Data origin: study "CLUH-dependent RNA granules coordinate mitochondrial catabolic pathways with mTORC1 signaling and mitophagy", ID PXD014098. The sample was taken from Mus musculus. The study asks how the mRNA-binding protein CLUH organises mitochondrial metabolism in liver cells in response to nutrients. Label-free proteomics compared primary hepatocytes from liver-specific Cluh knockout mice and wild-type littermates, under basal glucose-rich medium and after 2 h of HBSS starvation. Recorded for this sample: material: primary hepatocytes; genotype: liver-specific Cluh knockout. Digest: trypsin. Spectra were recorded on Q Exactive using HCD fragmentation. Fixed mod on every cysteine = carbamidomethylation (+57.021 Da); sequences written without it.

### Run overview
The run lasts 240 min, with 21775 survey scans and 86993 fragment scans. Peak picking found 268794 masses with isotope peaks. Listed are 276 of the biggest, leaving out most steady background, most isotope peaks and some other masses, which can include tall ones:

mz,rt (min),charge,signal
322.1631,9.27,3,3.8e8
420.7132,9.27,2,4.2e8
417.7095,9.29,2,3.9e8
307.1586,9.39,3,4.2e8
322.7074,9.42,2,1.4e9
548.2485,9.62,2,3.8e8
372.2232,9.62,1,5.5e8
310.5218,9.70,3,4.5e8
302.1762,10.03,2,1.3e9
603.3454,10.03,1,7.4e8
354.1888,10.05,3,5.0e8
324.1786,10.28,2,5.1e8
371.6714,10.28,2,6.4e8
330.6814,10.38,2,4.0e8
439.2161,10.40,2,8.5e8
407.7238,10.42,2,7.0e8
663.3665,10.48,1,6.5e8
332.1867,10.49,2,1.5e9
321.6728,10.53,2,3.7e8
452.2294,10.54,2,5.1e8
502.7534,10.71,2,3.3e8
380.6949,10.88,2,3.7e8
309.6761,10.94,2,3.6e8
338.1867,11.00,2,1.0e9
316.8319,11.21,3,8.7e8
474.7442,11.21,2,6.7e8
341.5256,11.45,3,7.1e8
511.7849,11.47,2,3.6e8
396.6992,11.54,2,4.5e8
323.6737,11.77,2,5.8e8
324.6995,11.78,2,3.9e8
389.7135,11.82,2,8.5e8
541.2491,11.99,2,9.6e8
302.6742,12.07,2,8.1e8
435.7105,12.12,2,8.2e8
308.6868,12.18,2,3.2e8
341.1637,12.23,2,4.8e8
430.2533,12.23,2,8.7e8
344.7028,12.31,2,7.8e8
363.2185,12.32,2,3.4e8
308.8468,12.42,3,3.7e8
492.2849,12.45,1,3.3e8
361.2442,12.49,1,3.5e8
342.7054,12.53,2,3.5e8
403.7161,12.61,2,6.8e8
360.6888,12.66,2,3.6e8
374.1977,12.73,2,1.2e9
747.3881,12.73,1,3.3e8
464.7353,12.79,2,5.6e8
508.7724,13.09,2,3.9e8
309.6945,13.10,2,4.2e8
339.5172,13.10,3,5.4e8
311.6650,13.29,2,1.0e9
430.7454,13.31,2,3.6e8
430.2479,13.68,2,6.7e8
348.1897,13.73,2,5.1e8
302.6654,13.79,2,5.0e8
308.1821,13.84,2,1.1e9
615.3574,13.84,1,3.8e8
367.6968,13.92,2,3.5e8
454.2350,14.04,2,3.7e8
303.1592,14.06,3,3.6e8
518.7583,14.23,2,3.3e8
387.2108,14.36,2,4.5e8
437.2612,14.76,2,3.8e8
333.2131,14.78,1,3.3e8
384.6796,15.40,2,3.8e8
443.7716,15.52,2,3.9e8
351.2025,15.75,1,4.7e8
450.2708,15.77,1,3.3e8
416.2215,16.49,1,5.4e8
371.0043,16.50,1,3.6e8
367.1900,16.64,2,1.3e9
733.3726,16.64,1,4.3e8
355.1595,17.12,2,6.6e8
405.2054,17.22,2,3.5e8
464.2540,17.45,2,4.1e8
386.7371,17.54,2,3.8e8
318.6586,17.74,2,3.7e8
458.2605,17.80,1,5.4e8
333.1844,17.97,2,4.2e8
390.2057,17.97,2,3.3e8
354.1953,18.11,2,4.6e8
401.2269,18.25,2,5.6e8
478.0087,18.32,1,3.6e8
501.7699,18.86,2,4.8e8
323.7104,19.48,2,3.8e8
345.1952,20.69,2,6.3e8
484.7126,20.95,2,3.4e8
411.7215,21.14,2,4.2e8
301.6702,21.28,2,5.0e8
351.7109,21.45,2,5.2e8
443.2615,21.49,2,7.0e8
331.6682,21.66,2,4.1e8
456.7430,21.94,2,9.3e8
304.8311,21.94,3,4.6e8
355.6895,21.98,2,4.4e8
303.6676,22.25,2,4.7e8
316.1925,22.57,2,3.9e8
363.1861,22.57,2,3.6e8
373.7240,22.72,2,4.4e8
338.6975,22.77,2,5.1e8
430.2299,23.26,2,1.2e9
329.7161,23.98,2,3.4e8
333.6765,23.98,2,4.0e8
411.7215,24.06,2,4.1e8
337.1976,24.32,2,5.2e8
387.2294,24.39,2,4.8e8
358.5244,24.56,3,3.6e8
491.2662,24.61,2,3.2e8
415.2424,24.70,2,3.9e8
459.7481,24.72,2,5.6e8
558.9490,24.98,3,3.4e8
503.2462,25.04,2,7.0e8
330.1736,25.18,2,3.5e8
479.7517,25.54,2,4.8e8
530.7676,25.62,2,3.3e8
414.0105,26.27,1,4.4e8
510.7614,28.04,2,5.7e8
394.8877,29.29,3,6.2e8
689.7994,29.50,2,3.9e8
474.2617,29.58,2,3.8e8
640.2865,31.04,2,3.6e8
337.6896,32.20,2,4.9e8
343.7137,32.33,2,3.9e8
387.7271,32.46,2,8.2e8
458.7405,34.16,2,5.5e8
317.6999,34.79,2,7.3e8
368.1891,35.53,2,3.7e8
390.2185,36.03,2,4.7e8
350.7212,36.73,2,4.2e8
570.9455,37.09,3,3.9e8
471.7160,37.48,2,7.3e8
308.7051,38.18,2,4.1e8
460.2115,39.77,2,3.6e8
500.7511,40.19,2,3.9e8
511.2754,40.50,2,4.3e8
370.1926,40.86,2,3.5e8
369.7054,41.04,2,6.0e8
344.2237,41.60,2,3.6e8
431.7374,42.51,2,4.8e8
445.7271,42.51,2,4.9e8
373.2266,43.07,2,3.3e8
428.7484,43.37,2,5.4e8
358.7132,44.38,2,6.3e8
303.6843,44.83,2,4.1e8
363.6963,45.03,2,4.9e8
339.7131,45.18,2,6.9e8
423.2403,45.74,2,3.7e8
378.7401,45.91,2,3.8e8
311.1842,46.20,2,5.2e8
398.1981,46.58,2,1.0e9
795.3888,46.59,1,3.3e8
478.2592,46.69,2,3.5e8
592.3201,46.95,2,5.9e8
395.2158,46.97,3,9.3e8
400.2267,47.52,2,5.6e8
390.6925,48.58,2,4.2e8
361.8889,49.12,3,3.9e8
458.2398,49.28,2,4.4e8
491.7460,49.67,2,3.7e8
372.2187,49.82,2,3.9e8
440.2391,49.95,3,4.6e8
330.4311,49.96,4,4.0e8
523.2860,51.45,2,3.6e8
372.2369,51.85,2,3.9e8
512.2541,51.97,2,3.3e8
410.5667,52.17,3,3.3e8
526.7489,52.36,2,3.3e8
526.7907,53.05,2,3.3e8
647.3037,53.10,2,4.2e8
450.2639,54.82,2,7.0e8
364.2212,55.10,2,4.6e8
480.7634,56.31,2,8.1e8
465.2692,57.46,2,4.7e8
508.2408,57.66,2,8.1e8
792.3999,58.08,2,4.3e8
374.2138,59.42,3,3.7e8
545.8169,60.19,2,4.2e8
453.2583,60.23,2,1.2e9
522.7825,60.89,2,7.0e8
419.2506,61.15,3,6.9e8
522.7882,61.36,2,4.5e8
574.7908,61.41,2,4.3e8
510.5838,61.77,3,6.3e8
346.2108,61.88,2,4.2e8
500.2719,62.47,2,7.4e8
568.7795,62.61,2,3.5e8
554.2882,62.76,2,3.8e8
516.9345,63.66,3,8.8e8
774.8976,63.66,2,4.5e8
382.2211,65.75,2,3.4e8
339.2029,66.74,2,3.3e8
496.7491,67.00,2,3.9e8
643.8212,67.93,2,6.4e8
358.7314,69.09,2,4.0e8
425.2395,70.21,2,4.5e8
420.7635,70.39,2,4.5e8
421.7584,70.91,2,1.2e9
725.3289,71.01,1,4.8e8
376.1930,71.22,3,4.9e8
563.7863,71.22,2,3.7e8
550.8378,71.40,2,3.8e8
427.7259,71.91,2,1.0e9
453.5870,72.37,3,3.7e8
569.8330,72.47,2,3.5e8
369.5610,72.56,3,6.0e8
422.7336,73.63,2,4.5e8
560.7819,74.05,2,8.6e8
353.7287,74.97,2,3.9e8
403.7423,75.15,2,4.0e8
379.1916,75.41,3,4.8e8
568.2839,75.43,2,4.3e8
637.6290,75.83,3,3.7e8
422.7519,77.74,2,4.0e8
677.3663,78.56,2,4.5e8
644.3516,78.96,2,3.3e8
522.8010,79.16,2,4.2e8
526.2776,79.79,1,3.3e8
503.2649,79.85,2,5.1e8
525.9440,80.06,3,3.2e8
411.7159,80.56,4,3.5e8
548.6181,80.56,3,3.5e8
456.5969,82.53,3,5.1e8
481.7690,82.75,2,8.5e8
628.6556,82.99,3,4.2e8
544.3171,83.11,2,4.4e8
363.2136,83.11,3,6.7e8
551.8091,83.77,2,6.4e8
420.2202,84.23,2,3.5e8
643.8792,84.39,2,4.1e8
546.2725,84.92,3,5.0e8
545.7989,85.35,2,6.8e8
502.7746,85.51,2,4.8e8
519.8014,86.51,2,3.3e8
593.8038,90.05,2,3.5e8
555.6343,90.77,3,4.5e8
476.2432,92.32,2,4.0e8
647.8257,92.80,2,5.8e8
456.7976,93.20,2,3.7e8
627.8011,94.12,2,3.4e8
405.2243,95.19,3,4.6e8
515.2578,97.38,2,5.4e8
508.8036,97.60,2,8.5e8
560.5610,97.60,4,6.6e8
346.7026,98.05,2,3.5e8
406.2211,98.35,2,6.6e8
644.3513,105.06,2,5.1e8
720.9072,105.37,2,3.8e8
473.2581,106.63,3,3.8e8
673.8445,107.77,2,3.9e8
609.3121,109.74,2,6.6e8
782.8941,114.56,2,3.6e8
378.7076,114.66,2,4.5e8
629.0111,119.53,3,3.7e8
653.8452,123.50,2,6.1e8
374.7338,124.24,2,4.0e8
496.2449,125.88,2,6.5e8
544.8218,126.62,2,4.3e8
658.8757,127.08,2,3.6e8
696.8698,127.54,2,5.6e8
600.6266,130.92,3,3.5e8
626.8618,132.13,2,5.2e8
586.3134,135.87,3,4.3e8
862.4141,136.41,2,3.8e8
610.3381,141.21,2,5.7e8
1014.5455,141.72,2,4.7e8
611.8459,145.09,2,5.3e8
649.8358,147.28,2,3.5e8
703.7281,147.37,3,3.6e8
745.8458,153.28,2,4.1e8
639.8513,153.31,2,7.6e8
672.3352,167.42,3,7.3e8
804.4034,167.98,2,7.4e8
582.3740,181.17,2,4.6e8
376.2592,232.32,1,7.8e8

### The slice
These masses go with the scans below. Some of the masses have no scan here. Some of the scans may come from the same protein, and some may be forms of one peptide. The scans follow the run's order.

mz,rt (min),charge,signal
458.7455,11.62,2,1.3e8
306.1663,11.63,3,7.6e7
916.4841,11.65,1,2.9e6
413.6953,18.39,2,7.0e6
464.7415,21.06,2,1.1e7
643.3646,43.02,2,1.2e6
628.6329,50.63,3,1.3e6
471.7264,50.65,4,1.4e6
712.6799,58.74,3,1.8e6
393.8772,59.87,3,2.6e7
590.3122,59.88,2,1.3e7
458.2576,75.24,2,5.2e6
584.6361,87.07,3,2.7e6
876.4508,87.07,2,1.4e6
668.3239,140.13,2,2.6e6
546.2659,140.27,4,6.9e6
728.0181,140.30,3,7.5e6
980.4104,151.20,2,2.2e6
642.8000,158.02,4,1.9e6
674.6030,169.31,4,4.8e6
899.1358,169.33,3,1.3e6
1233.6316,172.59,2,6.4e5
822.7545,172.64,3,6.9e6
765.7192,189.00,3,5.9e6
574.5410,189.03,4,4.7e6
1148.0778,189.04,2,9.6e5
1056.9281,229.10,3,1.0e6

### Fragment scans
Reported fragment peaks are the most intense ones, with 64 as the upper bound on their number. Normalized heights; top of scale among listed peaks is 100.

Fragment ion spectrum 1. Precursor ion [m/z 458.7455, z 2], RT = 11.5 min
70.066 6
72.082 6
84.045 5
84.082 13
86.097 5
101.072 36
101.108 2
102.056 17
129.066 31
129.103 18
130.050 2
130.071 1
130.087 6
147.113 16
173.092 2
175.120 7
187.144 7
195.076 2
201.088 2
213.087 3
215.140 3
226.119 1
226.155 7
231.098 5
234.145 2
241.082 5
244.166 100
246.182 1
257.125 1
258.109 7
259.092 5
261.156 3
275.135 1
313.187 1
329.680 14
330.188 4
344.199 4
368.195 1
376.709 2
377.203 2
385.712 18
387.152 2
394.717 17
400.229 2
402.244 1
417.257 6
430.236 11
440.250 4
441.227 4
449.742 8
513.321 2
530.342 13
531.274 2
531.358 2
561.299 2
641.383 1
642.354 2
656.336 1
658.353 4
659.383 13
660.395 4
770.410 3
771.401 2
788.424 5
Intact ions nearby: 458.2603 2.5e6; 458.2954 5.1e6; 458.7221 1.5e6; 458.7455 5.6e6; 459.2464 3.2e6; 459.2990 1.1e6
Peak annotations:
- y1 +K, 147.113
- y2 +N, 261.156
- y3 +R, 417.257
- y4 +L, 530.342
- y5 +E, 659.383
- y6 +E, 788.424
- y6++, 394.717
- y7++ +A, 430.236
- b2 +GA, 129.066
- b3 +E, 258.109
- b4 +E, 387.152
- b6 +LR, 656.336
- y1-H2O, 129.103
- y1-NH3, 130.087
- y3-NH3, 400.229
- y4-NH3, 513.321
- y5-NH3, 642.354
- y6-H2O, 770.410
- y6-NH3, 771.401
- y6-H2O++, 385.712
- a2, 101.072
- parent-H2O++, 449.742
- internal AE-CO, 173.092
- internal AE, 201.088
- internal EE-CO, 231.098
- internal EE-H2O, 241.082
- internal EE, 259.092
- imm(E-H2O), 84.045
- imm(K-NH3), 84.082
- imm(L/I), 86.097
- imm(K), 101.108
- imm(E), 102.056
- b2 iso1, 130.071
Interpretation: GAEELRNK [99%]
From: 17-beta-hydroxysteroid dehydrogenase type 6 (Hsd17b6, Q9R092) (or a close relative)

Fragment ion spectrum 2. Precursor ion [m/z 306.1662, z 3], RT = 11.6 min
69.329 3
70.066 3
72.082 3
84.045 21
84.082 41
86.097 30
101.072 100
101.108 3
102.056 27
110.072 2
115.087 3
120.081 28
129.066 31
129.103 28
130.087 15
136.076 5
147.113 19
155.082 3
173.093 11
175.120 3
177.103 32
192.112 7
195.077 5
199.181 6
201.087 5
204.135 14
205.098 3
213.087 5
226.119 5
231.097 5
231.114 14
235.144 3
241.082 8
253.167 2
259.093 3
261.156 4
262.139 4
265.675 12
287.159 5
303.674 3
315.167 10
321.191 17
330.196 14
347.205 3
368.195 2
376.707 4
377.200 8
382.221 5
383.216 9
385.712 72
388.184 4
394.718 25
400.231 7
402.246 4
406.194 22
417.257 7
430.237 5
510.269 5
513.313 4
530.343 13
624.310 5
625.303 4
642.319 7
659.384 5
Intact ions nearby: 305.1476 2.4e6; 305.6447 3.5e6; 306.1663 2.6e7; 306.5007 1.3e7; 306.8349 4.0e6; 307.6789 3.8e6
Same neutral mass as scan 1, at another charge and at about the same time. The peaks in common include that scan's b2, y1, y2, y3, y4, y5, y6++ and y7++.
Peak annotations:
- y1 +K, 147.113
- y2 +N, 261.156
- y3 +R, 417.257
- y4 +L, 530.343
- y4++, 265.675
- y5 +E, 659.384
- y5++, 330.196
- y6++ +E, 394.718
- y7++ +A, 430.237
- y7+++, 287.159
- b2 +GA, 129.066
- y1-H2O, 129.103
- y1-NH3, 130.087
- y3-NH3, 400.231
- y4-NH3, 513.313
- y5-H2O++, 321.191
- y6-H2O++, 385.712
- a2, 101.072
- internal AE-CO, 173.093
- internal AE, 201.087
- internal EE-CO, 231.097
- internal EE-H2O, 241.082
- internal EE, 259.093
- imm(E-H2O), 84.045
- imm(K-NH3), 84.082
- imm(L/I), 86.097
- imm(K), 101.108
- imm(E), 102.056
Interpretation: GAEELRNK [99%]
From: 17-beta-hydroxysteroid dehydrogenase type 6 (Hsd17b6, Q9R092) (or a close relative)

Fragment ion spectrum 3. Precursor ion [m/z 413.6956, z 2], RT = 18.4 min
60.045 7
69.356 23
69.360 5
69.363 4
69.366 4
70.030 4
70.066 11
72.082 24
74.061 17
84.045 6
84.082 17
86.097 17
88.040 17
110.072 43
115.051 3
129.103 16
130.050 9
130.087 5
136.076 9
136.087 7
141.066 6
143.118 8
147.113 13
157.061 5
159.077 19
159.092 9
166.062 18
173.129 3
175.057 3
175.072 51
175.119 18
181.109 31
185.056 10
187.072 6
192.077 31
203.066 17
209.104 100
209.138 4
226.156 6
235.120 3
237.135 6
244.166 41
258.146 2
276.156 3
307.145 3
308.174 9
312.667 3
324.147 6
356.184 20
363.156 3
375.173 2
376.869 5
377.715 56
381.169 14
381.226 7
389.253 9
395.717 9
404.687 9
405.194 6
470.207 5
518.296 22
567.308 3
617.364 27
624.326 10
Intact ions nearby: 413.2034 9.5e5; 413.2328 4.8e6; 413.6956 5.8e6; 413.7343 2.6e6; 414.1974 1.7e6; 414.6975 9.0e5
Peak annotations:
- y1 +K, 147.113
- y2 +P, 244.166
- y3 +H, 381.226
- y4 +W, 567.308
- y5 +G, 624.326
- y5++, 312.667
- y6++ +S, 356.184
- b2 +DS, 203.066
- y1-H2O, 129.103
- y1-NH3, 130.087
- y2-H2O, 226.156
- b2-H2O, 185.056
- a1, 88.040
- a2, 175.072
- internal GWH, 381.169
- imm(S), 60.045
- imm(P), 70.066
- imm(K-NH3), 84.082
- imm(H), 110.072
- imm(W), 159.092
Interpretation: DSGWHPK [99%]
From: 3-oxoacyl-[acyl-carrier-protein] synthase, mitochondrial (Oxsm, Q9D404)
Likely co-fragmented peptide: AHVETLR, 2+, precursor 413.23. Ions: y1 175.119, b2 209.104, b3 308.174, y3 389.253, y4 518.296, y5 617.364

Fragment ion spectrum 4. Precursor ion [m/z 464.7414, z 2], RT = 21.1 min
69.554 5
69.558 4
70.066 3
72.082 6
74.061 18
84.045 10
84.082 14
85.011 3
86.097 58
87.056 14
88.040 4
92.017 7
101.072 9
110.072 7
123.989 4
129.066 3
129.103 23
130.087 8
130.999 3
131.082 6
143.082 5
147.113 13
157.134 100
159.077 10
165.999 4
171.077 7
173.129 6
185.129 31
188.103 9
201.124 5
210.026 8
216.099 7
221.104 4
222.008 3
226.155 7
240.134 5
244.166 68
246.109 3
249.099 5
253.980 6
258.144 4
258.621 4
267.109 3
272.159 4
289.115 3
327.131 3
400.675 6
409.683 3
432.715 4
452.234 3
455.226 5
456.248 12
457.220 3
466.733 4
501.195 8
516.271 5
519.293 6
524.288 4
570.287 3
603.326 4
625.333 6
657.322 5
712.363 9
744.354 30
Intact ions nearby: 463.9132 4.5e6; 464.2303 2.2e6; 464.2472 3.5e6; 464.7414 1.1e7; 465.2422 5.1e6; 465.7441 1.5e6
Peak annotations:
- y1 +K, 147.113
- y2 +P, 244.166
- y4 +PD, 456.248
- y6 +SN, 657.322
- y7 +S, 744.354
- b2 +AL, 185.129
- b3 +S, 272.159
- b6 +SNP, 570.287
- y1-H2O, 129.103
- y1-NH3, 130.087
- y2-H2O, 226.155
- b5-H2O, 455.226
- a2, 157.134
- internal LS-CO, 173.129
- internal LS, 201.124
- internal SSN, 289.115
- internal NPD, 327.131
- imm(P), 70.066
- imm(K-NH3), 84.082
- imm(L/I), 86.097
- imm(N), 87.056
- imm(D), 88.040
Interpretation: ALSSNPDPK [99%]
From: 3-oxoacyl-[acyl-carrier-protein] synthase, mitochondrial (Oxsm, Q9D404)

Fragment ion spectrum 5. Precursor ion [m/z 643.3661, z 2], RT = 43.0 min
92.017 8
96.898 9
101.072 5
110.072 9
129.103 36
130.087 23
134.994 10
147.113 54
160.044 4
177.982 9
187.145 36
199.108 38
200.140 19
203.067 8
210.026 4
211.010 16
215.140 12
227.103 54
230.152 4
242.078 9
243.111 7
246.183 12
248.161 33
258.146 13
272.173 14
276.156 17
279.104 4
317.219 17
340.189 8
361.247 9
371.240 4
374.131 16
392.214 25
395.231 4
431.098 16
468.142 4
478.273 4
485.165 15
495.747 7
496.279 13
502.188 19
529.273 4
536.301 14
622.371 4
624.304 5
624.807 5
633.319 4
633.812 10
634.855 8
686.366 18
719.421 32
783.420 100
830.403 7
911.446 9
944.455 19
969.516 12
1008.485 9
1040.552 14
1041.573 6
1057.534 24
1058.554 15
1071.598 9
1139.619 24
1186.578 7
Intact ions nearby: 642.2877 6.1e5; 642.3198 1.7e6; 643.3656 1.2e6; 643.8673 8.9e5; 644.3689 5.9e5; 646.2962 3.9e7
Peak annotations:
- y1 +K, 147.113
- y2 +V, 246.183
- y3 +A, 317.219
- y9, 1071.598
- y9++, 536.301
- b2 +TI, 215.140
- b8, 969.516
- b9 +A, 1040.552
- b10 +V, 1139.619
- y1-H2O, 129.103
- y1-NH3, 130.087
- a2, 187.145
- parent-NH3++, 634.855
- imm(Q), 101.072
Interpretation: TINQIRQDAVK [90%]
From: Eukaryotic translation initiation factor 4 gamma 2 (Eif4g2, Q62448)
Likely co-fragmented peptide: DSGNQPPAM[Oxidation]VPR, 2+, precursor 642.80. Ions: b2 203.067, y2 272.173, y3 371.240, b4 374.131, b5 502.188, y6 686.366, y7 783.420

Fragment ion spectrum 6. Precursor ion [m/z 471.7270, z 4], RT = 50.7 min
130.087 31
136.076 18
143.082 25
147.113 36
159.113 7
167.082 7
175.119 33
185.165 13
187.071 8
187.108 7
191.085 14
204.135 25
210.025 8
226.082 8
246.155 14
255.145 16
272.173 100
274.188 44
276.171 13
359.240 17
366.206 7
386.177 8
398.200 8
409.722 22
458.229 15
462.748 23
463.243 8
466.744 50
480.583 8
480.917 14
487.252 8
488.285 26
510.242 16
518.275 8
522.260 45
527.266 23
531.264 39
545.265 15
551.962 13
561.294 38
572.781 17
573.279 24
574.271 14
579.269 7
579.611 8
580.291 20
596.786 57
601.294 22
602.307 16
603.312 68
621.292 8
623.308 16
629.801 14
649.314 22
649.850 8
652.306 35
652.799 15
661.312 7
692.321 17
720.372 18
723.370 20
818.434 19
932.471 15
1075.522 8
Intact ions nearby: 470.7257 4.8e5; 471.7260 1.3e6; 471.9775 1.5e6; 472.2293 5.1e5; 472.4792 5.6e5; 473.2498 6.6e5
Peak annotations:
- y1 +R, 175.119
- y2 +A, 246.155
- y3 +L, 359.240
- y4 +E, 488.285
- y5 +D, 603.312
- y6++ +K, 366.206
- y7 +S, 818.434
- y7++, 409.722
- y8 +N, 932.471
- y8++, 466.744
- y9++ +E, 531.264
- y10++ +M, 596.786
- y10+++, 398.200
- y11++ +E, 661.312
- y15+++, 579.611
- b2 +FK, 276.171
- b6, 692.321
- y8-NH3++, 458.229
- y9-H2O++, 522.260
- y11-H2O++, 652.306
- y11-NH3++, 652.799
- b5-H2O, 545.265
- internal EG, 187.071
Interpretation: FKEGTEMENSKDELAR [99%]
From: Nucleotide exchange factor SIL1 (Sil1, Q9EPK6)

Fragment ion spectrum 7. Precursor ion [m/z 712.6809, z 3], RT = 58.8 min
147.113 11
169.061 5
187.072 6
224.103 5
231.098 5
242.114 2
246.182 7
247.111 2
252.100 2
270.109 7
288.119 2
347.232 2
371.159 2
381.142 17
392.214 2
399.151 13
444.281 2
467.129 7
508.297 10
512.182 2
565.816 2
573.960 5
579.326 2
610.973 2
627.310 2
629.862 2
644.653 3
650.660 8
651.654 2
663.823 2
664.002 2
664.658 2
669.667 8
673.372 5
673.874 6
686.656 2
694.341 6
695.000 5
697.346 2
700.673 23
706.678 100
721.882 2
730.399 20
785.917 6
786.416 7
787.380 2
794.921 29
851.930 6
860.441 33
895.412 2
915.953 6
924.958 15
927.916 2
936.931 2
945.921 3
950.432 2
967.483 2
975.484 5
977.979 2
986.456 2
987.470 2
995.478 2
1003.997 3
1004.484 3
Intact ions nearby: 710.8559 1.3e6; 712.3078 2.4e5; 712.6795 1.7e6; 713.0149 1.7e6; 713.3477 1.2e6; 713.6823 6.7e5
Peak annotations:
- y1 +K, 147.113
- y2 +V, 246.182
- y3 +T, 347.232
- y9++, 508.297
- y10++ +D, 565.816
- y11++ +K, 629.862
- y12++ +S, 673.372
- y13++ +N, 730.399
- y14++ +E, 794.921
- y15++ +M, 860.441
- y16++ +E, 924.958
- y17++ +T, 975.484
- y17+++, 650.660
- y18++ +G, 1003.997
- y18+++, 669.667
- b2 +EG, 187.072
- b3 +T, 288.119
- b16++, 895.412
- b17++ +T, 945.921
- b18++ +V, 995.478
- y13-NH3++, 721.882
- y14-H2O++, 785.917
- y14-NH3++, 786.416
- y15-NH3++, 851.930
- y16-H2O++, 915.953
- b2-H2O, 169.061
- b3-H2O, 270.109
- b4-H2O, 399.151
- b17-H2O++, 936.931
- b18-H2O++, 986.456
- parent-H2O+++, 706.678
- internal TE, 231.098
- y12++ iso1, 673.874
Interpretation: EGTEMENSKDELARQATVK [99%]
From: Nucleotide exchange factor SIL1 (Sil1, Q9EPK6)

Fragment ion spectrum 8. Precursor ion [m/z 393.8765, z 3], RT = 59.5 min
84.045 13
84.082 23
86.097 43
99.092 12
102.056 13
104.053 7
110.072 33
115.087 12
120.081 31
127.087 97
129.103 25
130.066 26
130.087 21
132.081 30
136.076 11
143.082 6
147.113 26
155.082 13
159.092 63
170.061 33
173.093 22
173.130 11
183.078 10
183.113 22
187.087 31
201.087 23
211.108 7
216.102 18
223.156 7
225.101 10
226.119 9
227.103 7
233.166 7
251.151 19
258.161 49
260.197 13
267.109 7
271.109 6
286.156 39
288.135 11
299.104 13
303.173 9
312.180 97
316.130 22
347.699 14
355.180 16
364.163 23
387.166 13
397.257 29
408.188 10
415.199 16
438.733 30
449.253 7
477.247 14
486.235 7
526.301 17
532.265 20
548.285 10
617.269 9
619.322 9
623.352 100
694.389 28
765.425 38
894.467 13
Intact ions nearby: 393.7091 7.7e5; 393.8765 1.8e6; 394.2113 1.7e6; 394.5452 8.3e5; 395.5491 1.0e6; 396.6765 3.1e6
Peak annotations:
- y1 +K, 147.113
- y2 +I, 260.197
- y3 +H, 397.257
- y4 +E, 526.301
- y5 +P, 623.352
- y5++, 312.180
- y6 +A, 694.389
- y6++, 347.699
- y7 +A, 765.425
- y8 +E, 894.467
- b2 +VW, 286.156
- b3 +E, 415.199
- b4 +A, 486.235
- y1-H2O, 129.103
- y1-NH3, 130.087
- y5-H2O++, 303.173
- y8-H2O++, 438.733
- y9-NH3++, 532.265
- a2, 258.161
- internal AA-CO, 115.087
- internal AA, 143.082
- internal EA-CO, 173.093
- internal EA-H2O, 183.078
- internal EA, 201.087
- internal HI-CO, 223.156
- internal PE, 227.103
- internal HI, 251.151
- internal EH, 267.109
- internal WE-CO, 288.135
- internal WE, 316.130
- internal PEH, 364.163
- internal WEA, 387.166
- internal PEHI, 477.247
- imm(E-H2O), 84.045
- imm(K-NH3), 84.082
- imm(L/I), 86.097
- imm(E), 102.056
- imm(H), 110.072
- imm(W), 159.092
Interpretation: VWEAAPEHIK [99%]
From: 17-beta-hydroxysteroid dehydrogenase type 6 (Hsd17b6, Q9R092)

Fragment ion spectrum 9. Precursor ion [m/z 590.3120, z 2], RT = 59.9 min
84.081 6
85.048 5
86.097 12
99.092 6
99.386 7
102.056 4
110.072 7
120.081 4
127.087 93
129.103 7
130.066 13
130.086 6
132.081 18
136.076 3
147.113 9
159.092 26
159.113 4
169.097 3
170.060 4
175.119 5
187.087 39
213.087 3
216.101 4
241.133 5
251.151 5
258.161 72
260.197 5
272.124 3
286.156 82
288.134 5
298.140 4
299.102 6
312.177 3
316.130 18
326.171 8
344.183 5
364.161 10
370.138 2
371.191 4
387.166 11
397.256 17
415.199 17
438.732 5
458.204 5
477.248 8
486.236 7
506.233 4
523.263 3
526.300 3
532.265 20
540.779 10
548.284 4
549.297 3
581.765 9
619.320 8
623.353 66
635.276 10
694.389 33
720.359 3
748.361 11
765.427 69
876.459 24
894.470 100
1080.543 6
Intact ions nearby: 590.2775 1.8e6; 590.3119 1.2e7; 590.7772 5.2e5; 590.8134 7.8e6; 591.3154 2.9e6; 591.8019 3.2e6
Same neutral mass as scan 8, at another charge and at about the same time. The peaks in common include that scan's y2, y3, y4, y5, y5++, y6, y7 and y8.
Peak annotations:
- y1 +K, 147.113
- y2 +I, 260.197
- y3 +H, 397.256
- y4 +E, 526.300
- y5 +P, 623.353
- y5++, 312.177
- y6 +A, 694.389
- y7 +A, 765.427
- y8 +E, 894.470
- y9 +W, 1080.543
- y9++, 540.779
- b2 +VW, 286.156
- b3 +E, 415.199
- b4 +A, 486.236
- y1-H2O, 129.103
- y1-NH3, 130.086
- y8-H2O, 876.459
- y8-H2O++, 438.732
- y9-NH3++, 532.265
- a2, 258.161
- internal AP, 169.097
- internal HI, 251.151
- internal EAA, 272.124
- internal WE-CO, 288.134
- internal APE, 298.140
- internal WE, 316.130
- internal PEH, 364.161
- internal WEA, 387.166
- internal WEAA, 458.204
- internal PEHI, 477.248
- imm(K-NH3), 84.081
- imm(L/I), 86.097
- imm(E), 102.056
- imm(H), 110.072
- imm(W), 159.092
Interpretation: VWEAAPEHIK [99%]
From: 17-beta-hydroxysteroid dehydrogenase type 6 (Hsd17b6, Q9R092)

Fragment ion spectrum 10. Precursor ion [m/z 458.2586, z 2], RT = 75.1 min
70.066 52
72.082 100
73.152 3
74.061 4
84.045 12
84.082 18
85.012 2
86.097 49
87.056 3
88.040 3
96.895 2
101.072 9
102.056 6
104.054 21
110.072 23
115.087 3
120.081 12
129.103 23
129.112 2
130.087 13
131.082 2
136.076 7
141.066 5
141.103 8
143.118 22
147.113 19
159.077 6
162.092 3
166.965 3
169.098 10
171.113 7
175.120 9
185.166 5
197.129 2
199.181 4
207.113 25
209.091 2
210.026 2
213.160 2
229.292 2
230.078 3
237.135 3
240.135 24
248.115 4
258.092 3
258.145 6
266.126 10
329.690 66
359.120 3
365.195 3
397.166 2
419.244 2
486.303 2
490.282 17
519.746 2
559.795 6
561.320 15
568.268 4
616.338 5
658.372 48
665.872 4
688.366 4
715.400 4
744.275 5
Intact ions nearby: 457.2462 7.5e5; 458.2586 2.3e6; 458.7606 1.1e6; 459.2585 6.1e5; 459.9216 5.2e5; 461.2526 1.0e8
Peak annotations:
- y1 +R, 175.120
- y3 +ML, 419.244
- y4 +A, 490.282
- y5 +A, 561.320
- y6 +P, 658.372
- y6++, 329.690
- b2 +GT, 159.077
- b3 +V, 258.145
- b2-H2O, 141.066
- b3-H2O, 240.135
- a2, 131.082
- internal PA-CO, 141.103
- internal PA, 169.098
- internal VP, 197.129
- imm(P), 70.066
- imm(V), 72.082
- imm(T), 74.061
- imm(L/I), 86.097
- imm(M), 104.054
Interpretation: GTVPAAMLR [99%]
From: 3-oxoacyl-[acyl-carrier-protein] synthase, mitochondrial (Oxsm, Q9D404)

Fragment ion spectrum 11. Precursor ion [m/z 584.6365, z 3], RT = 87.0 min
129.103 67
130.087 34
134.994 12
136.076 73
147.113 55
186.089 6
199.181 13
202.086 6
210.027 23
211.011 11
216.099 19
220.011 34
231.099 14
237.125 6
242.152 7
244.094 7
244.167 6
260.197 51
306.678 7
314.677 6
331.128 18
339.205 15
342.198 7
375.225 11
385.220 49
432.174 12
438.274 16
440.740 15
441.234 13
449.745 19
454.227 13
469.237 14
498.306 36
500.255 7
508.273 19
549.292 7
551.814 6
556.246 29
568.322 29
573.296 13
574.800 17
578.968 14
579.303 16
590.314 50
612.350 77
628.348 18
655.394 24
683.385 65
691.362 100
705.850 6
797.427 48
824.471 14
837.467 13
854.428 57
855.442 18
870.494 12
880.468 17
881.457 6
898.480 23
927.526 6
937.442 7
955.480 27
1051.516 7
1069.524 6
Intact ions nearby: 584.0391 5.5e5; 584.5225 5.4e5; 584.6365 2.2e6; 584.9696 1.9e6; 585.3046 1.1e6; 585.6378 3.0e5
Peak annotations:
- y1 +K, 147.113
- y2 +L, 260.197
- y3 +D, 375.225
- y5 +SQ, 590.314
- y6 +T, 691.362
- y7 +Y, 854.428
- y8 +T, 955.480
- y9 +N, 1069.524
- b3 +RLD, 385.220
- b4 +I, 498.306
- b5 +N, 612.350
- b5++, 306.678
- b6 +A, 683.385
- b6++, 342.198
- b7 +N, 797.427
- b8 +T, 898.480
- b8++, 449.745
- y1-H2O, 129.103
- y1-NH3, 130.087
- y5-NH3, 573.296
- y8-H2O++, 469.237
- y9-H2O, 1051.516
- b8-H2O, 880.468
- b8-NH3, 881.457
- b8-H2O++, 440.740
- b8-NH3++, 441.234
- a6, 655.394
- parent-NH3+++, 578.968
- internal NA, 186.089
- internal NT, 216.099
- internal QD, 244.094
- internal SQD, 331.128
- internal TSQD, 432.174
- imm(Y), 136.076
- parent-NH3+++ iso1, 579.303
Interpretation: RLDINANTYTSQDLK [99%]
From: Nucleotide exchange factor SIL1 (Sil1, Q9EPK6)

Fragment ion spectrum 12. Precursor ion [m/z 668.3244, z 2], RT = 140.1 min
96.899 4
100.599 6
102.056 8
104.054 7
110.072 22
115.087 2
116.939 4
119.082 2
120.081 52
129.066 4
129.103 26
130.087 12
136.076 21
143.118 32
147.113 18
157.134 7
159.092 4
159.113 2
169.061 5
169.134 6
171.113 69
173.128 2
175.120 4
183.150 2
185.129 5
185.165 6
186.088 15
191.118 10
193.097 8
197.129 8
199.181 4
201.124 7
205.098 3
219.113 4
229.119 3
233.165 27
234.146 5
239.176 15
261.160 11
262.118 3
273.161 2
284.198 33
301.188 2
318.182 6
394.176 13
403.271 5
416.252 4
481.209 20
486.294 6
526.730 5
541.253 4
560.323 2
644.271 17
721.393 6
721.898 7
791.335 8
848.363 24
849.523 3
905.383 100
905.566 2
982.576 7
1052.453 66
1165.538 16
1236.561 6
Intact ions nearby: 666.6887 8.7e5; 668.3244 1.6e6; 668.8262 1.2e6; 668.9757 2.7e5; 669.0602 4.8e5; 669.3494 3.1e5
Peak annotations:
- y1 +K, 147.113
- y2 +S, 234.146
- y3 +C, 394.176
- y4 +S, 481.209
- y5 +Y, 644.271
- y6 +F, 791.335
- y7 +G, 848.363
- y8 +G, 905.383
- y9 +F, 1052.453
- y9++, 526.730
- y10 +L, 1165.538
- b2 +VA, 171.113
- b3 +L, 284.198
- y1-H2O, 129.103
- y1-NH3, 130.087
- a2, 143.118
- internal AL-CO, 157.134
- internal AL, 185.129
- internal FG, 205.098
- internal LF-CO, 233.165
- internal LF, 261.160
- internal FGG, 262.118
- internal LFG, 318.182
- imm(F), 120.081
- imm(Y), 136.076
Interpretation: VALFGGFYSCSK [99%]
From: 17-beta-hydroxysteroid dehydrogenase type 6 (Hsd17b6, Q9R092)

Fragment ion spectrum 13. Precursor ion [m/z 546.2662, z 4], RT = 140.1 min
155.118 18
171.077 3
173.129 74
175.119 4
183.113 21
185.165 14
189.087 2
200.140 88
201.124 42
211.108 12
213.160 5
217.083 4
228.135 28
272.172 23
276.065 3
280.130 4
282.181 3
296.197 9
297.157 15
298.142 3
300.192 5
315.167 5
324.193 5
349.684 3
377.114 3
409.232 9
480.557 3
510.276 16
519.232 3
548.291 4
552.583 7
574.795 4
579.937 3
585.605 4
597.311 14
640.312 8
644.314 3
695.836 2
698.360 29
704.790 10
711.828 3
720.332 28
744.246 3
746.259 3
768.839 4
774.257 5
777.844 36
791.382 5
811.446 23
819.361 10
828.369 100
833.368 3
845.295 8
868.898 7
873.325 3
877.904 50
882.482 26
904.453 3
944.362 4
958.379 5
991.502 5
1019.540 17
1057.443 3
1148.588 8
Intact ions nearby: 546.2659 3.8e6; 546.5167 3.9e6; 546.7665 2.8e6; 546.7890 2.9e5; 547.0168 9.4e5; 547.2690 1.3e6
Peak annotations:
- y1 +R, 175.119
- y2 +P, 272.172
- y3 +H, 409.232
- y4 +T, 510.276
- y5 +S, 597.311
- y6 +T, 698.360
- y6++, 349.684
- y7 +L, 811.446
- y8 +A, 882.482
- y9 +H, 1019.540
- y10 +E, 1148.588
- y10++, 574.795
- y11++ +M, 640.312
- y12++ +C, 720.332
- y12+++, 480.557
- y13++ +D, 777.844
- y14++ +T, 828.369
- y14+++, 552.583
- y15++ +V, 877.904
- y15+++, 585.605
- b2 +NL, 228.135
- b3 +S, 315.167
- y13-H2O++, 768.839
- y14-H2O++, 819.361
- y15-H2O++, 868.898
- b2-NH3, 211.108
- b3-H2O, 297.157
- b3-NH3, 298.142
- a2, 200.140
- internal TS-H2O, 171.077
- internal LS-CO, 173.129
- internal LS-H2O, 183.113
- internal LV-CO, 185.165
- internal TS, 189.087
- internal LS, 201.124
- internal LV, 213.160
- internal TD, 217.083
- internal DC, 276.065
- internal SLV-H2O, 282.181
- internal SLV, 300.192
- internal TDC, 377.114
Interpretation: NLSLVTDCMEHALTSTHPR [99%]
From: 17-beta-hydroxysteroid dehydrogenase type 6 (Hsd17b6, Q9R092)

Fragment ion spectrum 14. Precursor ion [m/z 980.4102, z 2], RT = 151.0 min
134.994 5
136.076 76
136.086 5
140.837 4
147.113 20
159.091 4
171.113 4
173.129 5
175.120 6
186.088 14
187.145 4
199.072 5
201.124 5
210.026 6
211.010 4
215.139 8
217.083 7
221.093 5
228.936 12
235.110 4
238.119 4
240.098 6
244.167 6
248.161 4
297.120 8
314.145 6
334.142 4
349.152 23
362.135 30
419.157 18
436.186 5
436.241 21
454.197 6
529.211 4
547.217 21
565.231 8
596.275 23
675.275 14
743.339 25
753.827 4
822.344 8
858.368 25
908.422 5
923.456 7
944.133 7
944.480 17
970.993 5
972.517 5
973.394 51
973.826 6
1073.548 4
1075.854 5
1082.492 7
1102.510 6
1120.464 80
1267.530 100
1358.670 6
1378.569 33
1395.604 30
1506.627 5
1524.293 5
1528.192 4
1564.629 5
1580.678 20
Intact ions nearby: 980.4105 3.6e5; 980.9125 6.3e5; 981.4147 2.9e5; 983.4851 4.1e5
Peak annotations:
- y1 +K, 147.113
- y2 +T, 248.161
- y4 +ST, 436.241
- y5 +C, 596.275
- y6 +F, 743.339
- y7 +D, 858.368
- y8 +D, 973.394
- y9 +F, 1120.464
- y10 +F, 1267.530
- y11 +Q, 1395.604
- y13 +GQ, 1580.678
- b2 +ES, 217.083
- b5 +YGQ, 565.231
- y11-NH3, 1378.569
- y12-NH3, 1506.627
- y12-NH3++, 753.827
- b2-H2O, 199.072
- b3-H2O, 362.135
- b4-H2O, 419.157
- b5-H2O, 547.217
- b6-H2O, 675.275
- b7-H2O, 822.344
- internal GQ, 186.088
- internal YG, 221.093
- internal GQQ, 314.145
- internal YGQ, 349.152
- internal SYGQ, 436.186
- imm(Y), 136.076
Interpretation: ESYGQQFFDDFCSTTK [99%]
From: 17-beta-hydroxysteroid dehydrogenase type 6 (Hsd17b6, Q9R092)

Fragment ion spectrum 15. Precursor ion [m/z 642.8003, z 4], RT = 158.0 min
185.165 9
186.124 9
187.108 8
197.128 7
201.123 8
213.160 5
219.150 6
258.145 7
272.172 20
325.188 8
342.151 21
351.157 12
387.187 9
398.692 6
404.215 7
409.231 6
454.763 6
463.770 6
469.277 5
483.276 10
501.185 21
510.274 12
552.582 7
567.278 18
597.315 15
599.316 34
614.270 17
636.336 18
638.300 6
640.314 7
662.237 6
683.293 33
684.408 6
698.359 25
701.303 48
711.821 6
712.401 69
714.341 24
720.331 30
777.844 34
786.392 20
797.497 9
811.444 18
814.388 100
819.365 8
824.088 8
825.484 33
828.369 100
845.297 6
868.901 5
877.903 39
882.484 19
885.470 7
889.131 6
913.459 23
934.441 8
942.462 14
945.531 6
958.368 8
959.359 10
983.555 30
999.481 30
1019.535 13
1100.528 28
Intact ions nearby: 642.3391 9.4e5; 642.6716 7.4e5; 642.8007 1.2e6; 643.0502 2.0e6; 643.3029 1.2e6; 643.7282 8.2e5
Relative to scan 13, this peptide measures about 386.14 Da heavier. The peaks in common include scan 13's y8, y9, y11++, y12++, y13++, y14++, y14+++ and y15++. Moved by the same mass: that scan's b2 to 614.270 (b5 here), b3 to 701.303 (b6 here).
Peak annotations:
- y2 +PR, 272.172
- y3 +H, 409.231
- y4 +T, 510.274
- y5 +S, 597.315
- y6 +T, 698.359
- y7 +L, 811.444
- y8 +A, 882.484
- y9 +H, 1019.535
- y11++ +ME, 640.314
- y12++ +C, 720.331
- y13++ +D, 777.844
- y14++ +T, 828.369
- y14+++, 552.582
- y15++ +V, 877.903
- y16++ +L, 934.441
- b4, 501.185
- b5 +L, 614.270
- b6 +S, 701.303
- b6++, 351.157
- b7 +L, 814.388
- b8 +V, 913.459
- y12-NH3++, 711.821
- y14-H2O++, 819.365
- y15-H2O++, 868.901
- b6-H2O, 683.293
- b6-H2O++, 342.151
- b7-H2O++, 398.692
- a7, 786.392
- parent-H2O++++, 638.300
- internal LV-CO, 185.165
- internal LS, 201.123
- internal LV, 213.160
Interpretation: CSRN[Ammonia-loss]LSLVTDCMEHALTSTHPR [70%]
From: 17-beta-hydroxysteroid dehydrogenase type 6 (Hsd17b6, Q9R092), if the peptide is right

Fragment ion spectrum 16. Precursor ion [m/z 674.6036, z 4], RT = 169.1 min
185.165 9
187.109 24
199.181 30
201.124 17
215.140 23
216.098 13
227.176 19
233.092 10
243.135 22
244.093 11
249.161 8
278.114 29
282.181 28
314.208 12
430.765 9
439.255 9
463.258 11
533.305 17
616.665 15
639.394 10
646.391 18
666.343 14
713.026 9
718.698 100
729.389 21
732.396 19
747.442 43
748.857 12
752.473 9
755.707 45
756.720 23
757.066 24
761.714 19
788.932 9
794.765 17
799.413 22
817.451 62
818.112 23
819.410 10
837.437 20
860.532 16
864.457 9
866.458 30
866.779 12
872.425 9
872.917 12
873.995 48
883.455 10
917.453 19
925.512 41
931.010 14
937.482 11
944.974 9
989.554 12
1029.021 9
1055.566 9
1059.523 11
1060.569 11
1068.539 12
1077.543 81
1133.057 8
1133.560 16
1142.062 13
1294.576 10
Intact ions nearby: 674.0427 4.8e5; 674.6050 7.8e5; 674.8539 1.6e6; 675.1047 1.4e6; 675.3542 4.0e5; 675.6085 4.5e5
Peak annotations:
- y4, 533.305
- y5 +I, 646.391
- y6 +T, 747.442
- y7 +L, 860.532
- y7++, 430.765
- y8 +E, 989.554
- y14++, 819.410
- y15++ +K, 883.455
- y18++ +GSF, 1029.021
- y19++ +P, 1077.543
- y19+++, 718.698
- y20++ +E, 1142.062
- y20+++, 761.714
- y21+++ +I, 799.413
- b2 +VS, 187.109
- y19-H2O++, 1068.539
- y20-H2O++, 1133.057
- y20-NH3++, 1133.560
- b3-H2O, 282.181
- internal SII, 314.208
Interpretation: VSIIEPGSFKTEMTDAELTIERTK [99%]
From: 17-beta-hydroxysteroid dehydrogenase type 6 (Hsd17b6, Q9R092)

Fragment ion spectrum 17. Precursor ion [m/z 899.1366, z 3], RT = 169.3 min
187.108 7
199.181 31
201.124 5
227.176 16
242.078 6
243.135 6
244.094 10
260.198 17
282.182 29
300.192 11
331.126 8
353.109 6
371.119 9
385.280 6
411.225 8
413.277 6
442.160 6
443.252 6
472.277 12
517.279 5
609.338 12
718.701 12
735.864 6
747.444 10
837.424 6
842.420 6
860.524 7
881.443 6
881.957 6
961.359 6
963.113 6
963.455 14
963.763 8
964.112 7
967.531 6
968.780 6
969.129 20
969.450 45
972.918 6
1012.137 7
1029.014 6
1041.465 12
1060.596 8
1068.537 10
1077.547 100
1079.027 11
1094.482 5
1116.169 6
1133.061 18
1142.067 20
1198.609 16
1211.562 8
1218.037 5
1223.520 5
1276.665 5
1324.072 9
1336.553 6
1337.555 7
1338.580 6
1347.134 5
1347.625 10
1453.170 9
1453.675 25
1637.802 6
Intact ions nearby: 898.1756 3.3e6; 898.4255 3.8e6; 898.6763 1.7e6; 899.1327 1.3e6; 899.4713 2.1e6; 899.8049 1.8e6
The same neutral mass as scan 16, in a different charge state and at about the same time. The peaks in common include that scan's b2, y6, y7, y18++, y19++ and y20++.
Peak annotations:
- y6, 747.444
- y7 +L, 860.524
- y9 +AE, 1060.596
- y11 +TD, 1276.665
- y14 +TEM, 1637.802
- y18++, 1029.014
- y19++ +P, 1077.547
- y20++ +E, 1142.067
- y21++ +I, 1198.609
- b2 +VS, 187.108
- b3 +I, 300.192
- b4 +I, 413.277
- y19-H2O++, 1068.537
- y20-H2O++, 1133.061
- b3-H2O, 282.182
- a4, 385.280
- internal SIIE, 443.252
- internal PGSFK, 517.279
Interpretation: VSIIEPGSFKTEMTDAELTIERTK [90%]
From: 17-beta-hydroxysteroid dehydrogenase type 6 (Hsd17b6, Q9R092)

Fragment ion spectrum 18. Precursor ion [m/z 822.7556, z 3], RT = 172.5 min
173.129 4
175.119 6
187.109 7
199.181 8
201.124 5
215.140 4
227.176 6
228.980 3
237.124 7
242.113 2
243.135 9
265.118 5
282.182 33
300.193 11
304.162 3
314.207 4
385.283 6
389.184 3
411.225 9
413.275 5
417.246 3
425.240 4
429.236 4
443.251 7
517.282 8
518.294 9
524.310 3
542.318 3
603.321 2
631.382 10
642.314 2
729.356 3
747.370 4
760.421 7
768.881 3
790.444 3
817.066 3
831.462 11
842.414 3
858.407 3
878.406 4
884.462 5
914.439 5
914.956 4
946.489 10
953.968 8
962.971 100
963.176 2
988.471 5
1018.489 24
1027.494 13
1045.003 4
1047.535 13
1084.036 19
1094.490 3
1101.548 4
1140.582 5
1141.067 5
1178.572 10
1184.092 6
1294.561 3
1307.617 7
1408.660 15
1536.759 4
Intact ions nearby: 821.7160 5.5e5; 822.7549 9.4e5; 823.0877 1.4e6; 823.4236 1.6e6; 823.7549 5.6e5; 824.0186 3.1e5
Against scan 16, the neutral mass is about 229.14 Da lighter. Recurring here: that scan's b2. Shifted by that mass: scan 16's y4 to 304.162 (y2 here), y5 to 417.246 (y3 here), y6 to 518.294 (y4 here), y7 to 631.382 (y5 here), y8 to 760.421 (y6 here).
Peak annotations:
- y1 +R, 175.119
- y2 +E, 304.162
- y3 +I, 417.246
- y4 +T, 518.294
- y5 +L, 631.382
- y6 +E, 760.421
- y7 +A, 831.462
- y8 +D, 946.489
- y9 +T, 1047.535
- y10 +M, 1178.572
- y11 +E, 1307.617
- y12 +T, 1408.660
- y13 +K, 1536.759
- y13++, 768.881
- y14++ +F, 842.414
- y16++ +GS, 914.439
- y17++ +P, 962.971
- y18++ +E, 1027.494
- y19++ +I, 1084.036
- y20++ +I, 1140.582
- y21++ +S, 1184.092
- b2 +VS, 187.109
- b3 +I, 300.193
- b4 +I, 413.275
- b5 +E, 542.318
- y17-H2O++, 953.968
- y18-H2O++, 1018.489
- b3-H2O, 282.182
- b5-H2O, 524.310
- a4, 385.283
- internal SI-CO, 173.129
- internal II-CO, 199.181
- internal SI, 201.124
- internal LT, 215.140
- internal II, 227.176
- internal PGS, 242.113
- internal IE, 243.135
- internal SII, 314.207
- internal PGSF, 389.184
- internal SIIE, 443.251
Interpretation: VSIIEPGSFKTEMTDAELTIER [99%]
From: 17-beta-hydroxysteroid dehydrogenase type 6 (Hsd17b6, Q9R092)

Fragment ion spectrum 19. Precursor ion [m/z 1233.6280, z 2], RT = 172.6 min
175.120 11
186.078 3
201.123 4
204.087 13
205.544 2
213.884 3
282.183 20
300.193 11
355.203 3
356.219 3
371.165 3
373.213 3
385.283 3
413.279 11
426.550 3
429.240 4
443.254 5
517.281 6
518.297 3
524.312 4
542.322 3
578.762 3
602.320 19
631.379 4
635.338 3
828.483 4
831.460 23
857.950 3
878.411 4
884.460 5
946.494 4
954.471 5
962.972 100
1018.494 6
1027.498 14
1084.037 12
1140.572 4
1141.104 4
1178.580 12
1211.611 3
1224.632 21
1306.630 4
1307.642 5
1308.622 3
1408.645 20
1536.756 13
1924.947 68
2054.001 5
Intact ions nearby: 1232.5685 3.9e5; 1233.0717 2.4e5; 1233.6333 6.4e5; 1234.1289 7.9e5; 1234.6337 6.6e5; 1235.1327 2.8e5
The same neutral mass as scan 18, in a different charge state and at about the same time. Recurring here: that scan's y7, y8, y10, y13, y17++, y18++, y19++ and y20++.
Peak annotations:
- y1 +R, 175.120
- y4 +TIE, 518.297
- y5 +L, 631.379
- y7 +AE, 831.460
- y8 +D, 946.494
- y10 +MT, 1178.580
- y13 +KTE, 1536.756
- y17, 1924.947
- y17++, 962.972
- y18 +E, 2054.001
- y18++, 1027.498
- y19++ +I, 1084.037
- y20++ +I, 1140.572
- b3 +VSI, 300.193
- b4 +I, 413.279
- b5 +E, 542.322
- y17-NH3++, 954.471
- y18-H2O++, 1018.494
- b3-H2O, 282.183
- b5-H2O, 524.312
- a4, 385.283
- parent-H2O++, 1224.632
- internal SI, 201.123
- internal IIE, 356.219
- internal SIIE, 443.254
- internal PGSFK, 517.281
Interpretation: VSIIEPGSFKTEMTDAELTIER [99%]
From: 17-beta-hydroxysteroid dehydrogenase type 6 (Hsd17b6, Q9R092)

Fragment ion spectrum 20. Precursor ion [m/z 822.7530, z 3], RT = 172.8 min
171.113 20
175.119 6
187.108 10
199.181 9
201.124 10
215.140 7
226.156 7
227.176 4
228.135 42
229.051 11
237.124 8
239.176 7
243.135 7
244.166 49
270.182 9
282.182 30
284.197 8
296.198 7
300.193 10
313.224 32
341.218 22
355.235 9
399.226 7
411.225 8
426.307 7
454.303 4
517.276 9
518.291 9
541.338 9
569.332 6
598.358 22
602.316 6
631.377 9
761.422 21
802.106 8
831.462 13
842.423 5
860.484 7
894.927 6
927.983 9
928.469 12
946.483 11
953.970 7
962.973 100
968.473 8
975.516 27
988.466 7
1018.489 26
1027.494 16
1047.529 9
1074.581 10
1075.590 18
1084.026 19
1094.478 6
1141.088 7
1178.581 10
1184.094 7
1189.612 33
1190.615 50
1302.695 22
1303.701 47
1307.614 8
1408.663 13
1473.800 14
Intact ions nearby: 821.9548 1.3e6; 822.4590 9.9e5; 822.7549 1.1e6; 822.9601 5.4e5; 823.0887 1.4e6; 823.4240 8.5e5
Same neutral mass as scan 19, at another charge and at about the same time. Recurring here: scan 19's y4, y5, y7, y8, y10, y17++, y18++ and y19++.
Peak annotations:
- y1 +R, 175.119
- y4 +TIE, 518.291
- y5 +L, 631.377
- y7 +AE, 831.462
- y8 +D, 946.483
- y9 +T, 1047.529
- y10 +M, 1178.581
- y11 +E, 1307.614
- y12 +T, 1408.663
- y14++ +FK, 842.423
- y17++ +PGS, 962.973
- y18++ +E, 1027.494
- y19++ +I, 1084.026
- y21++ +SI, 1184.094
- b2 +VS, 187.108
- b3 +I, 300.193
- y8-H2O, 928.469
- y17-H2O++, 953.970
- y18-H2O++, 1018.489
- b3-H2O, 282.182
- internal PGSFK, 517.276
Interpretation: VSIIEPGSFKTEMTDAELTIER [99%]
From: 17-beta-hydroxysteroid dehydrogenase type 6 (Hsd17b6, Q9R092)
Likely co-fragmented peptide: AVGLLDVDVYGPSIPK, 2+, precursor 821.96. Ions: b2 171.113, b3 228.135, y2 244.166, b4 341.218, b5 454.303, y5 541.338, b6 569.332, y6 598.358, y7 761.422, y8 860.484, y9 975.516, y10 1074.581, y11 1189.612, y12 1302.695

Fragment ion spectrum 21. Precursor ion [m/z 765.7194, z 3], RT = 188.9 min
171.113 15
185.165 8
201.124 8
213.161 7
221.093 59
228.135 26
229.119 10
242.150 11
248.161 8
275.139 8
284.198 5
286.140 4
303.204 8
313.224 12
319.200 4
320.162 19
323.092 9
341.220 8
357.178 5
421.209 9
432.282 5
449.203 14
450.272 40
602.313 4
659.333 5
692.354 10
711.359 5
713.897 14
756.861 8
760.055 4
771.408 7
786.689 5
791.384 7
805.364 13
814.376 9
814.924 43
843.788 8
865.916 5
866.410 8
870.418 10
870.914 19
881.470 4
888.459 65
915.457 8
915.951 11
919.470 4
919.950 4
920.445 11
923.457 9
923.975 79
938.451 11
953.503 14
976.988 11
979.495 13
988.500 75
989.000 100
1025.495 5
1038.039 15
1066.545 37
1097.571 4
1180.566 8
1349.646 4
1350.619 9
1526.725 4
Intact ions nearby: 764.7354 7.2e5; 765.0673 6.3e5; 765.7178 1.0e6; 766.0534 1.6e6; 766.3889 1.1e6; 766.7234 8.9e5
Peak annotations:
- y3 +GVK, 303.204
- y4 +F, 450.272
- y12++, 713.897
- y13++ +D, 771.408
- y14++ +S, 814.924
- y15++ +F, 888.459
- y16++ +A, 923.975
- y17++ +E, 988.500
- y17+++, 659.333
- y18++ +V, 1038.039
- y18+++, 692.354
- y19++ +G, 1066.545
- b2 +YG, 221.093
- b3 +V, 320.162
- b4 +E, 449.203
- b15++, 865.916
- b16++ +D, 923.457
- b18++ +FG, 1025.495
- y16-NH3++, 915.457
- y17-H2O++, 979.495
- a4, 421.209
- parent-NH3+++, 760.055
- internal VL-CO, 185.165
- internal VE-CO, 201.124
- internal VL, 213.161
- internal VE, 229.119
- internal GVE, 286.140
- internal EVQ, 357.178
- b15++ iso1, 866.410
- y16-NH3++ iso1, 915.951
- y17++ iso1, 989.000
Interpretation: YGVEAFSDVLRHEVQDFGVK [99%]
From: 17-beta-hydroxysteroid dehydrogenase type 6 (Hsd17b6, Q9R092)
Likely co-fragmented peptide: VAGLLVLNYSNDYNHWLATK, 3+, precursor 764.40. Ions: b2 171.113, b3 228.135, y2 248.161, y3 319.200, b4 341.220, y4 432.282

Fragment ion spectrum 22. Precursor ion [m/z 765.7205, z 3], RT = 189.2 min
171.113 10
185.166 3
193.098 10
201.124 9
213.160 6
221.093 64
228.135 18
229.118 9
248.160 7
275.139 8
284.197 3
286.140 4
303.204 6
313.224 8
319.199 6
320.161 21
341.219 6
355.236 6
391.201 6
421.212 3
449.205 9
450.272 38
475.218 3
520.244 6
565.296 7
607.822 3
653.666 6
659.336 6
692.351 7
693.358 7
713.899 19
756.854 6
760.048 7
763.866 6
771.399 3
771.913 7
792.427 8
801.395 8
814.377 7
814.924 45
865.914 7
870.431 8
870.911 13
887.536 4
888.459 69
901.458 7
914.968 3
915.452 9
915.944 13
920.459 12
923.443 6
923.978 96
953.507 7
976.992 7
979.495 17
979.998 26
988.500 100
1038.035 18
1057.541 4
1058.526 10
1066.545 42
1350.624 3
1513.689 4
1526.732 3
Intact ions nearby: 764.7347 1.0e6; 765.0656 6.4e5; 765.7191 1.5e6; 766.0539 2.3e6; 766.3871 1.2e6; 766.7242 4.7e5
Same precursor as scan 21 and at about the same time. The peaks in common include scan 21's y12++, y14++, y15++, y16++, y17++, y17+++, y18++ and y19++.
Peak annotations:
- y3 +GVK, 303.204
- y4 +F, 450.272
- y5 +D, 565.296
- y6 +Q, 693.358
- y7 +V, 792.427
- y9 +HE, 1058.526
- y10++ +R, 607.822
- y12++ +VL, 713.899
- y14++ +SD, 814.924
- y15++ +F, 888.459
- y16++ +A, 923.978
- y17++ +E, 988.500
- y17+++, 659.336
- y18++ +V, 1038.035
- y19++ +G, 1066.545
- b2 +YG, 221.093
- b3 +V, 320.161
- b4 +E, 449.205
- b5 +A, 520.244
- b16++, 923.443
- y16-H2O++, 914.968
- y17-H2O++, 979.495
- y19-H2O++, 1057.541
- a2, 193.098
- a4, 421.212
- parent-NH3+++, 760.048
- internal VL-CO, 185.166
- internal VE-CO, 201.124
- internal VL, 213.160
- internal VQ, 228.135
- internal VE, 229.118
- internal GVE, 286.140
- y17-H2O++ iso1, 979.998
Interpretation: YGVEAFSDVLRHEVQDFGVK [99%]
From: 17-beta-hydroxysteroid dehydrogenase type 6 (Hsd17b6, Q9R092)

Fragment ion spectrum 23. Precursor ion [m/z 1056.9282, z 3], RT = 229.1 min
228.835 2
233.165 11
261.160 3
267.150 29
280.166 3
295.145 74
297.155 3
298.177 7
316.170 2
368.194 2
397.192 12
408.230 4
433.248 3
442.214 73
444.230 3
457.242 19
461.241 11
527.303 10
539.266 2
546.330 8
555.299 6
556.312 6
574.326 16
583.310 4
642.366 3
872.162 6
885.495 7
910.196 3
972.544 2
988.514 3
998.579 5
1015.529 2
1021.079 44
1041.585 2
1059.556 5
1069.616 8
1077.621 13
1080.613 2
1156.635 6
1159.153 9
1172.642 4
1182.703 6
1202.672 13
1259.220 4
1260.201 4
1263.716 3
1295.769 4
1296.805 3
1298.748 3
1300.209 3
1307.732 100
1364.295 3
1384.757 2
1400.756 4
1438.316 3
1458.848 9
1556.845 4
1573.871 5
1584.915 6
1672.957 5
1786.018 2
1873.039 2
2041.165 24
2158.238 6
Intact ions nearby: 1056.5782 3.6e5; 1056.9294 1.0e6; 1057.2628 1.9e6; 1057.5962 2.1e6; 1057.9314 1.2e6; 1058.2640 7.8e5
Peak annotations:
- y5, 457.242
- y7 +GK, 642.366
- y9 +SR, 885.495
- y10 +I, 998.579
- y11 +A, 1069.616
- y12 +L, 1182.703
- y13 +L, 1295.769
- y14 +Y, 1458.848
- y15 +D, 1573.871
- y16 +V, 1672.957
- y17 +L, 1786.018
- y18 +S, 1873.039
- y19++ +A, 972.544
- y20 +P, 2041.165
- y20++, 1021.079
- y21++ +L, 1077.621
- y22++ +Y, 1159.153
- y23++ +S, 1202.672
- y24++ +L, 1259.220
- y25++ +P, 1307.732
- y26++ +I, 1364.295
- b2 +FF, 295.145
- b3 +F, 442.214
- b4 +I, 555.299
- b8, 1015.529
- y15-NH3, 1556.845
- y25-H2O++, 1298.748
- a2, 267.150
- a4, 527.303
- internal FI-CO, 233.165
- internal FI, 261.160
- internal PLS-H2O, 280.166
- internal PAQ, 297.155
- internal PLS, 298.177
- internal PAQA, 368.194
- internal FFI, 408.230
- internal PLSY, 461.241
- internal PLSYL, 574.326
- internal PASLVD, 583.310
Interpretation: FFFIPLSYLPASLVDYLLAISRGKPAQAA [90%]
From: 17-beta-hydroxysteroid dehydrogenase type 6 (Hsd17b6, Q9R092)

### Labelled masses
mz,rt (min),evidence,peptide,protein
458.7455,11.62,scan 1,GAEELRNK,Hsd17b6 (or a close relative)
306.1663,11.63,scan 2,GAEELRNK,Hsd17b6 (or a close relative)
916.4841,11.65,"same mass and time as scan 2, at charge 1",GAEELRNK,Hsd17b6 (or a close relative)
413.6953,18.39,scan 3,DSGWHPK,Oxsm
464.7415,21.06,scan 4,ALSSNPDPK,Oxsm
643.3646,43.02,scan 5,TINQIRQDAVK,Eif4g2
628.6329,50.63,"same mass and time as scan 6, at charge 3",FKEGTEMENSKDELAR,Sil1
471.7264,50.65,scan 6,FKEGTEMENSKDELAR,Sil1
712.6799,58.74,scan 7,EGTEMENSKDELARQATVK,Sil1
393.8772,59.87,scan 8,VWEAAPEHIK,Hsd17b6
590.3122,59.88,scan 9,VWEAAPEHIK,Hsd17b6
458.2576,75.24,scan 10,GTVPAAMLR,Oxsm
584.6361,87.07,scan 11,RLDINANTYTSQDLK,Sil1
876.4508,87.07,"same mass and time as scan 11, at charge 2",RLDINANTYTSQDLK,Sil1
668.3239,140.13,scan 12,VALFGGFYSCSK,Hsd17b6
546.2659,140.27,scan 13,NLSLVTDCMEHALTSTHPR,Hsd17b6
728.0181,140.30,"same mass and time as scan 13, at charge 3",NLSLVTDCMEHALTSTHPR,Hsd17b6
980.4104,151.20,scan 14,ESYGQQFFDDFCSTTK,Hsd17b6
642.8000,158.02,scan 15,CSRN[Ammonia-loss]LSLVTDCMEHALTSTHPR (uncertain),"Hsd17b6, if the peptide is right"
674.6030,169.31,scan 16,VSIIEPGSFKTEMTDAELTIERTK,Hsd17b6
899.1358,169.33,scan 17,VSIIEPGSFKTEMTDAELTIERTK,Hsd17b6
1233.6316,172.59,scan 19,VSIIEPGSFKTEMTDAELTIER,Hsd17b6
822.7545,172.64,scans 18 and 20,VSIIEPGSFKTEMTDAELTIER,Hsd17b6
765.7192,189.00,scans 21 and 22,YGVEAFSDVLRHEVQDFGVK,Hsd17b6
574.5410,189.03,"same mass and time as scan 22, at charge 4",YGVEAFSDVLRHEVQDFGVK,Hsd17b6
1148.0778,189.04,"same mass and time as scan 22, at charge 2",YGVEAFSDVLRHEVQDFGVK,Hsd17b6
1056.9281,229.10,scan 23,FFFIPLSYLPASLVDYLLAISRGKPAQAA,Hsd17b6

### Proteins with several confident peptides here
- Scans 1, 2, 8, 9, 12, 13, 14, 16, 17, 18, 19, 20, 21, 22 and 23: 9 peptides of 17-beta-hydroxysteroid dehydrogenase type 6 (Hsd17b6, Q9R092). These scans cover residues 65-72, 169-224, 226-251, 260-278 and 289-317 of its 317 residues. 1 of the peptides could also come from a close relative. Scan 15 may belong here too.
- Scans 3, 4 and 10: 3 peptides of 3-oxoacyl-[acyl-carrier-protein] synthase, mitochondrial (Oxsm, Q9D404). These scans cover residues 33-41, 132-138 and 253-261 of its 459 residues.
- Scans 6, 7 and 11: 3 peptides of Nucleotide exchange factor SIL1 (Sil1, Q9EPK6). These scans cover residues 122-136 and 142-162 of its 465 residues.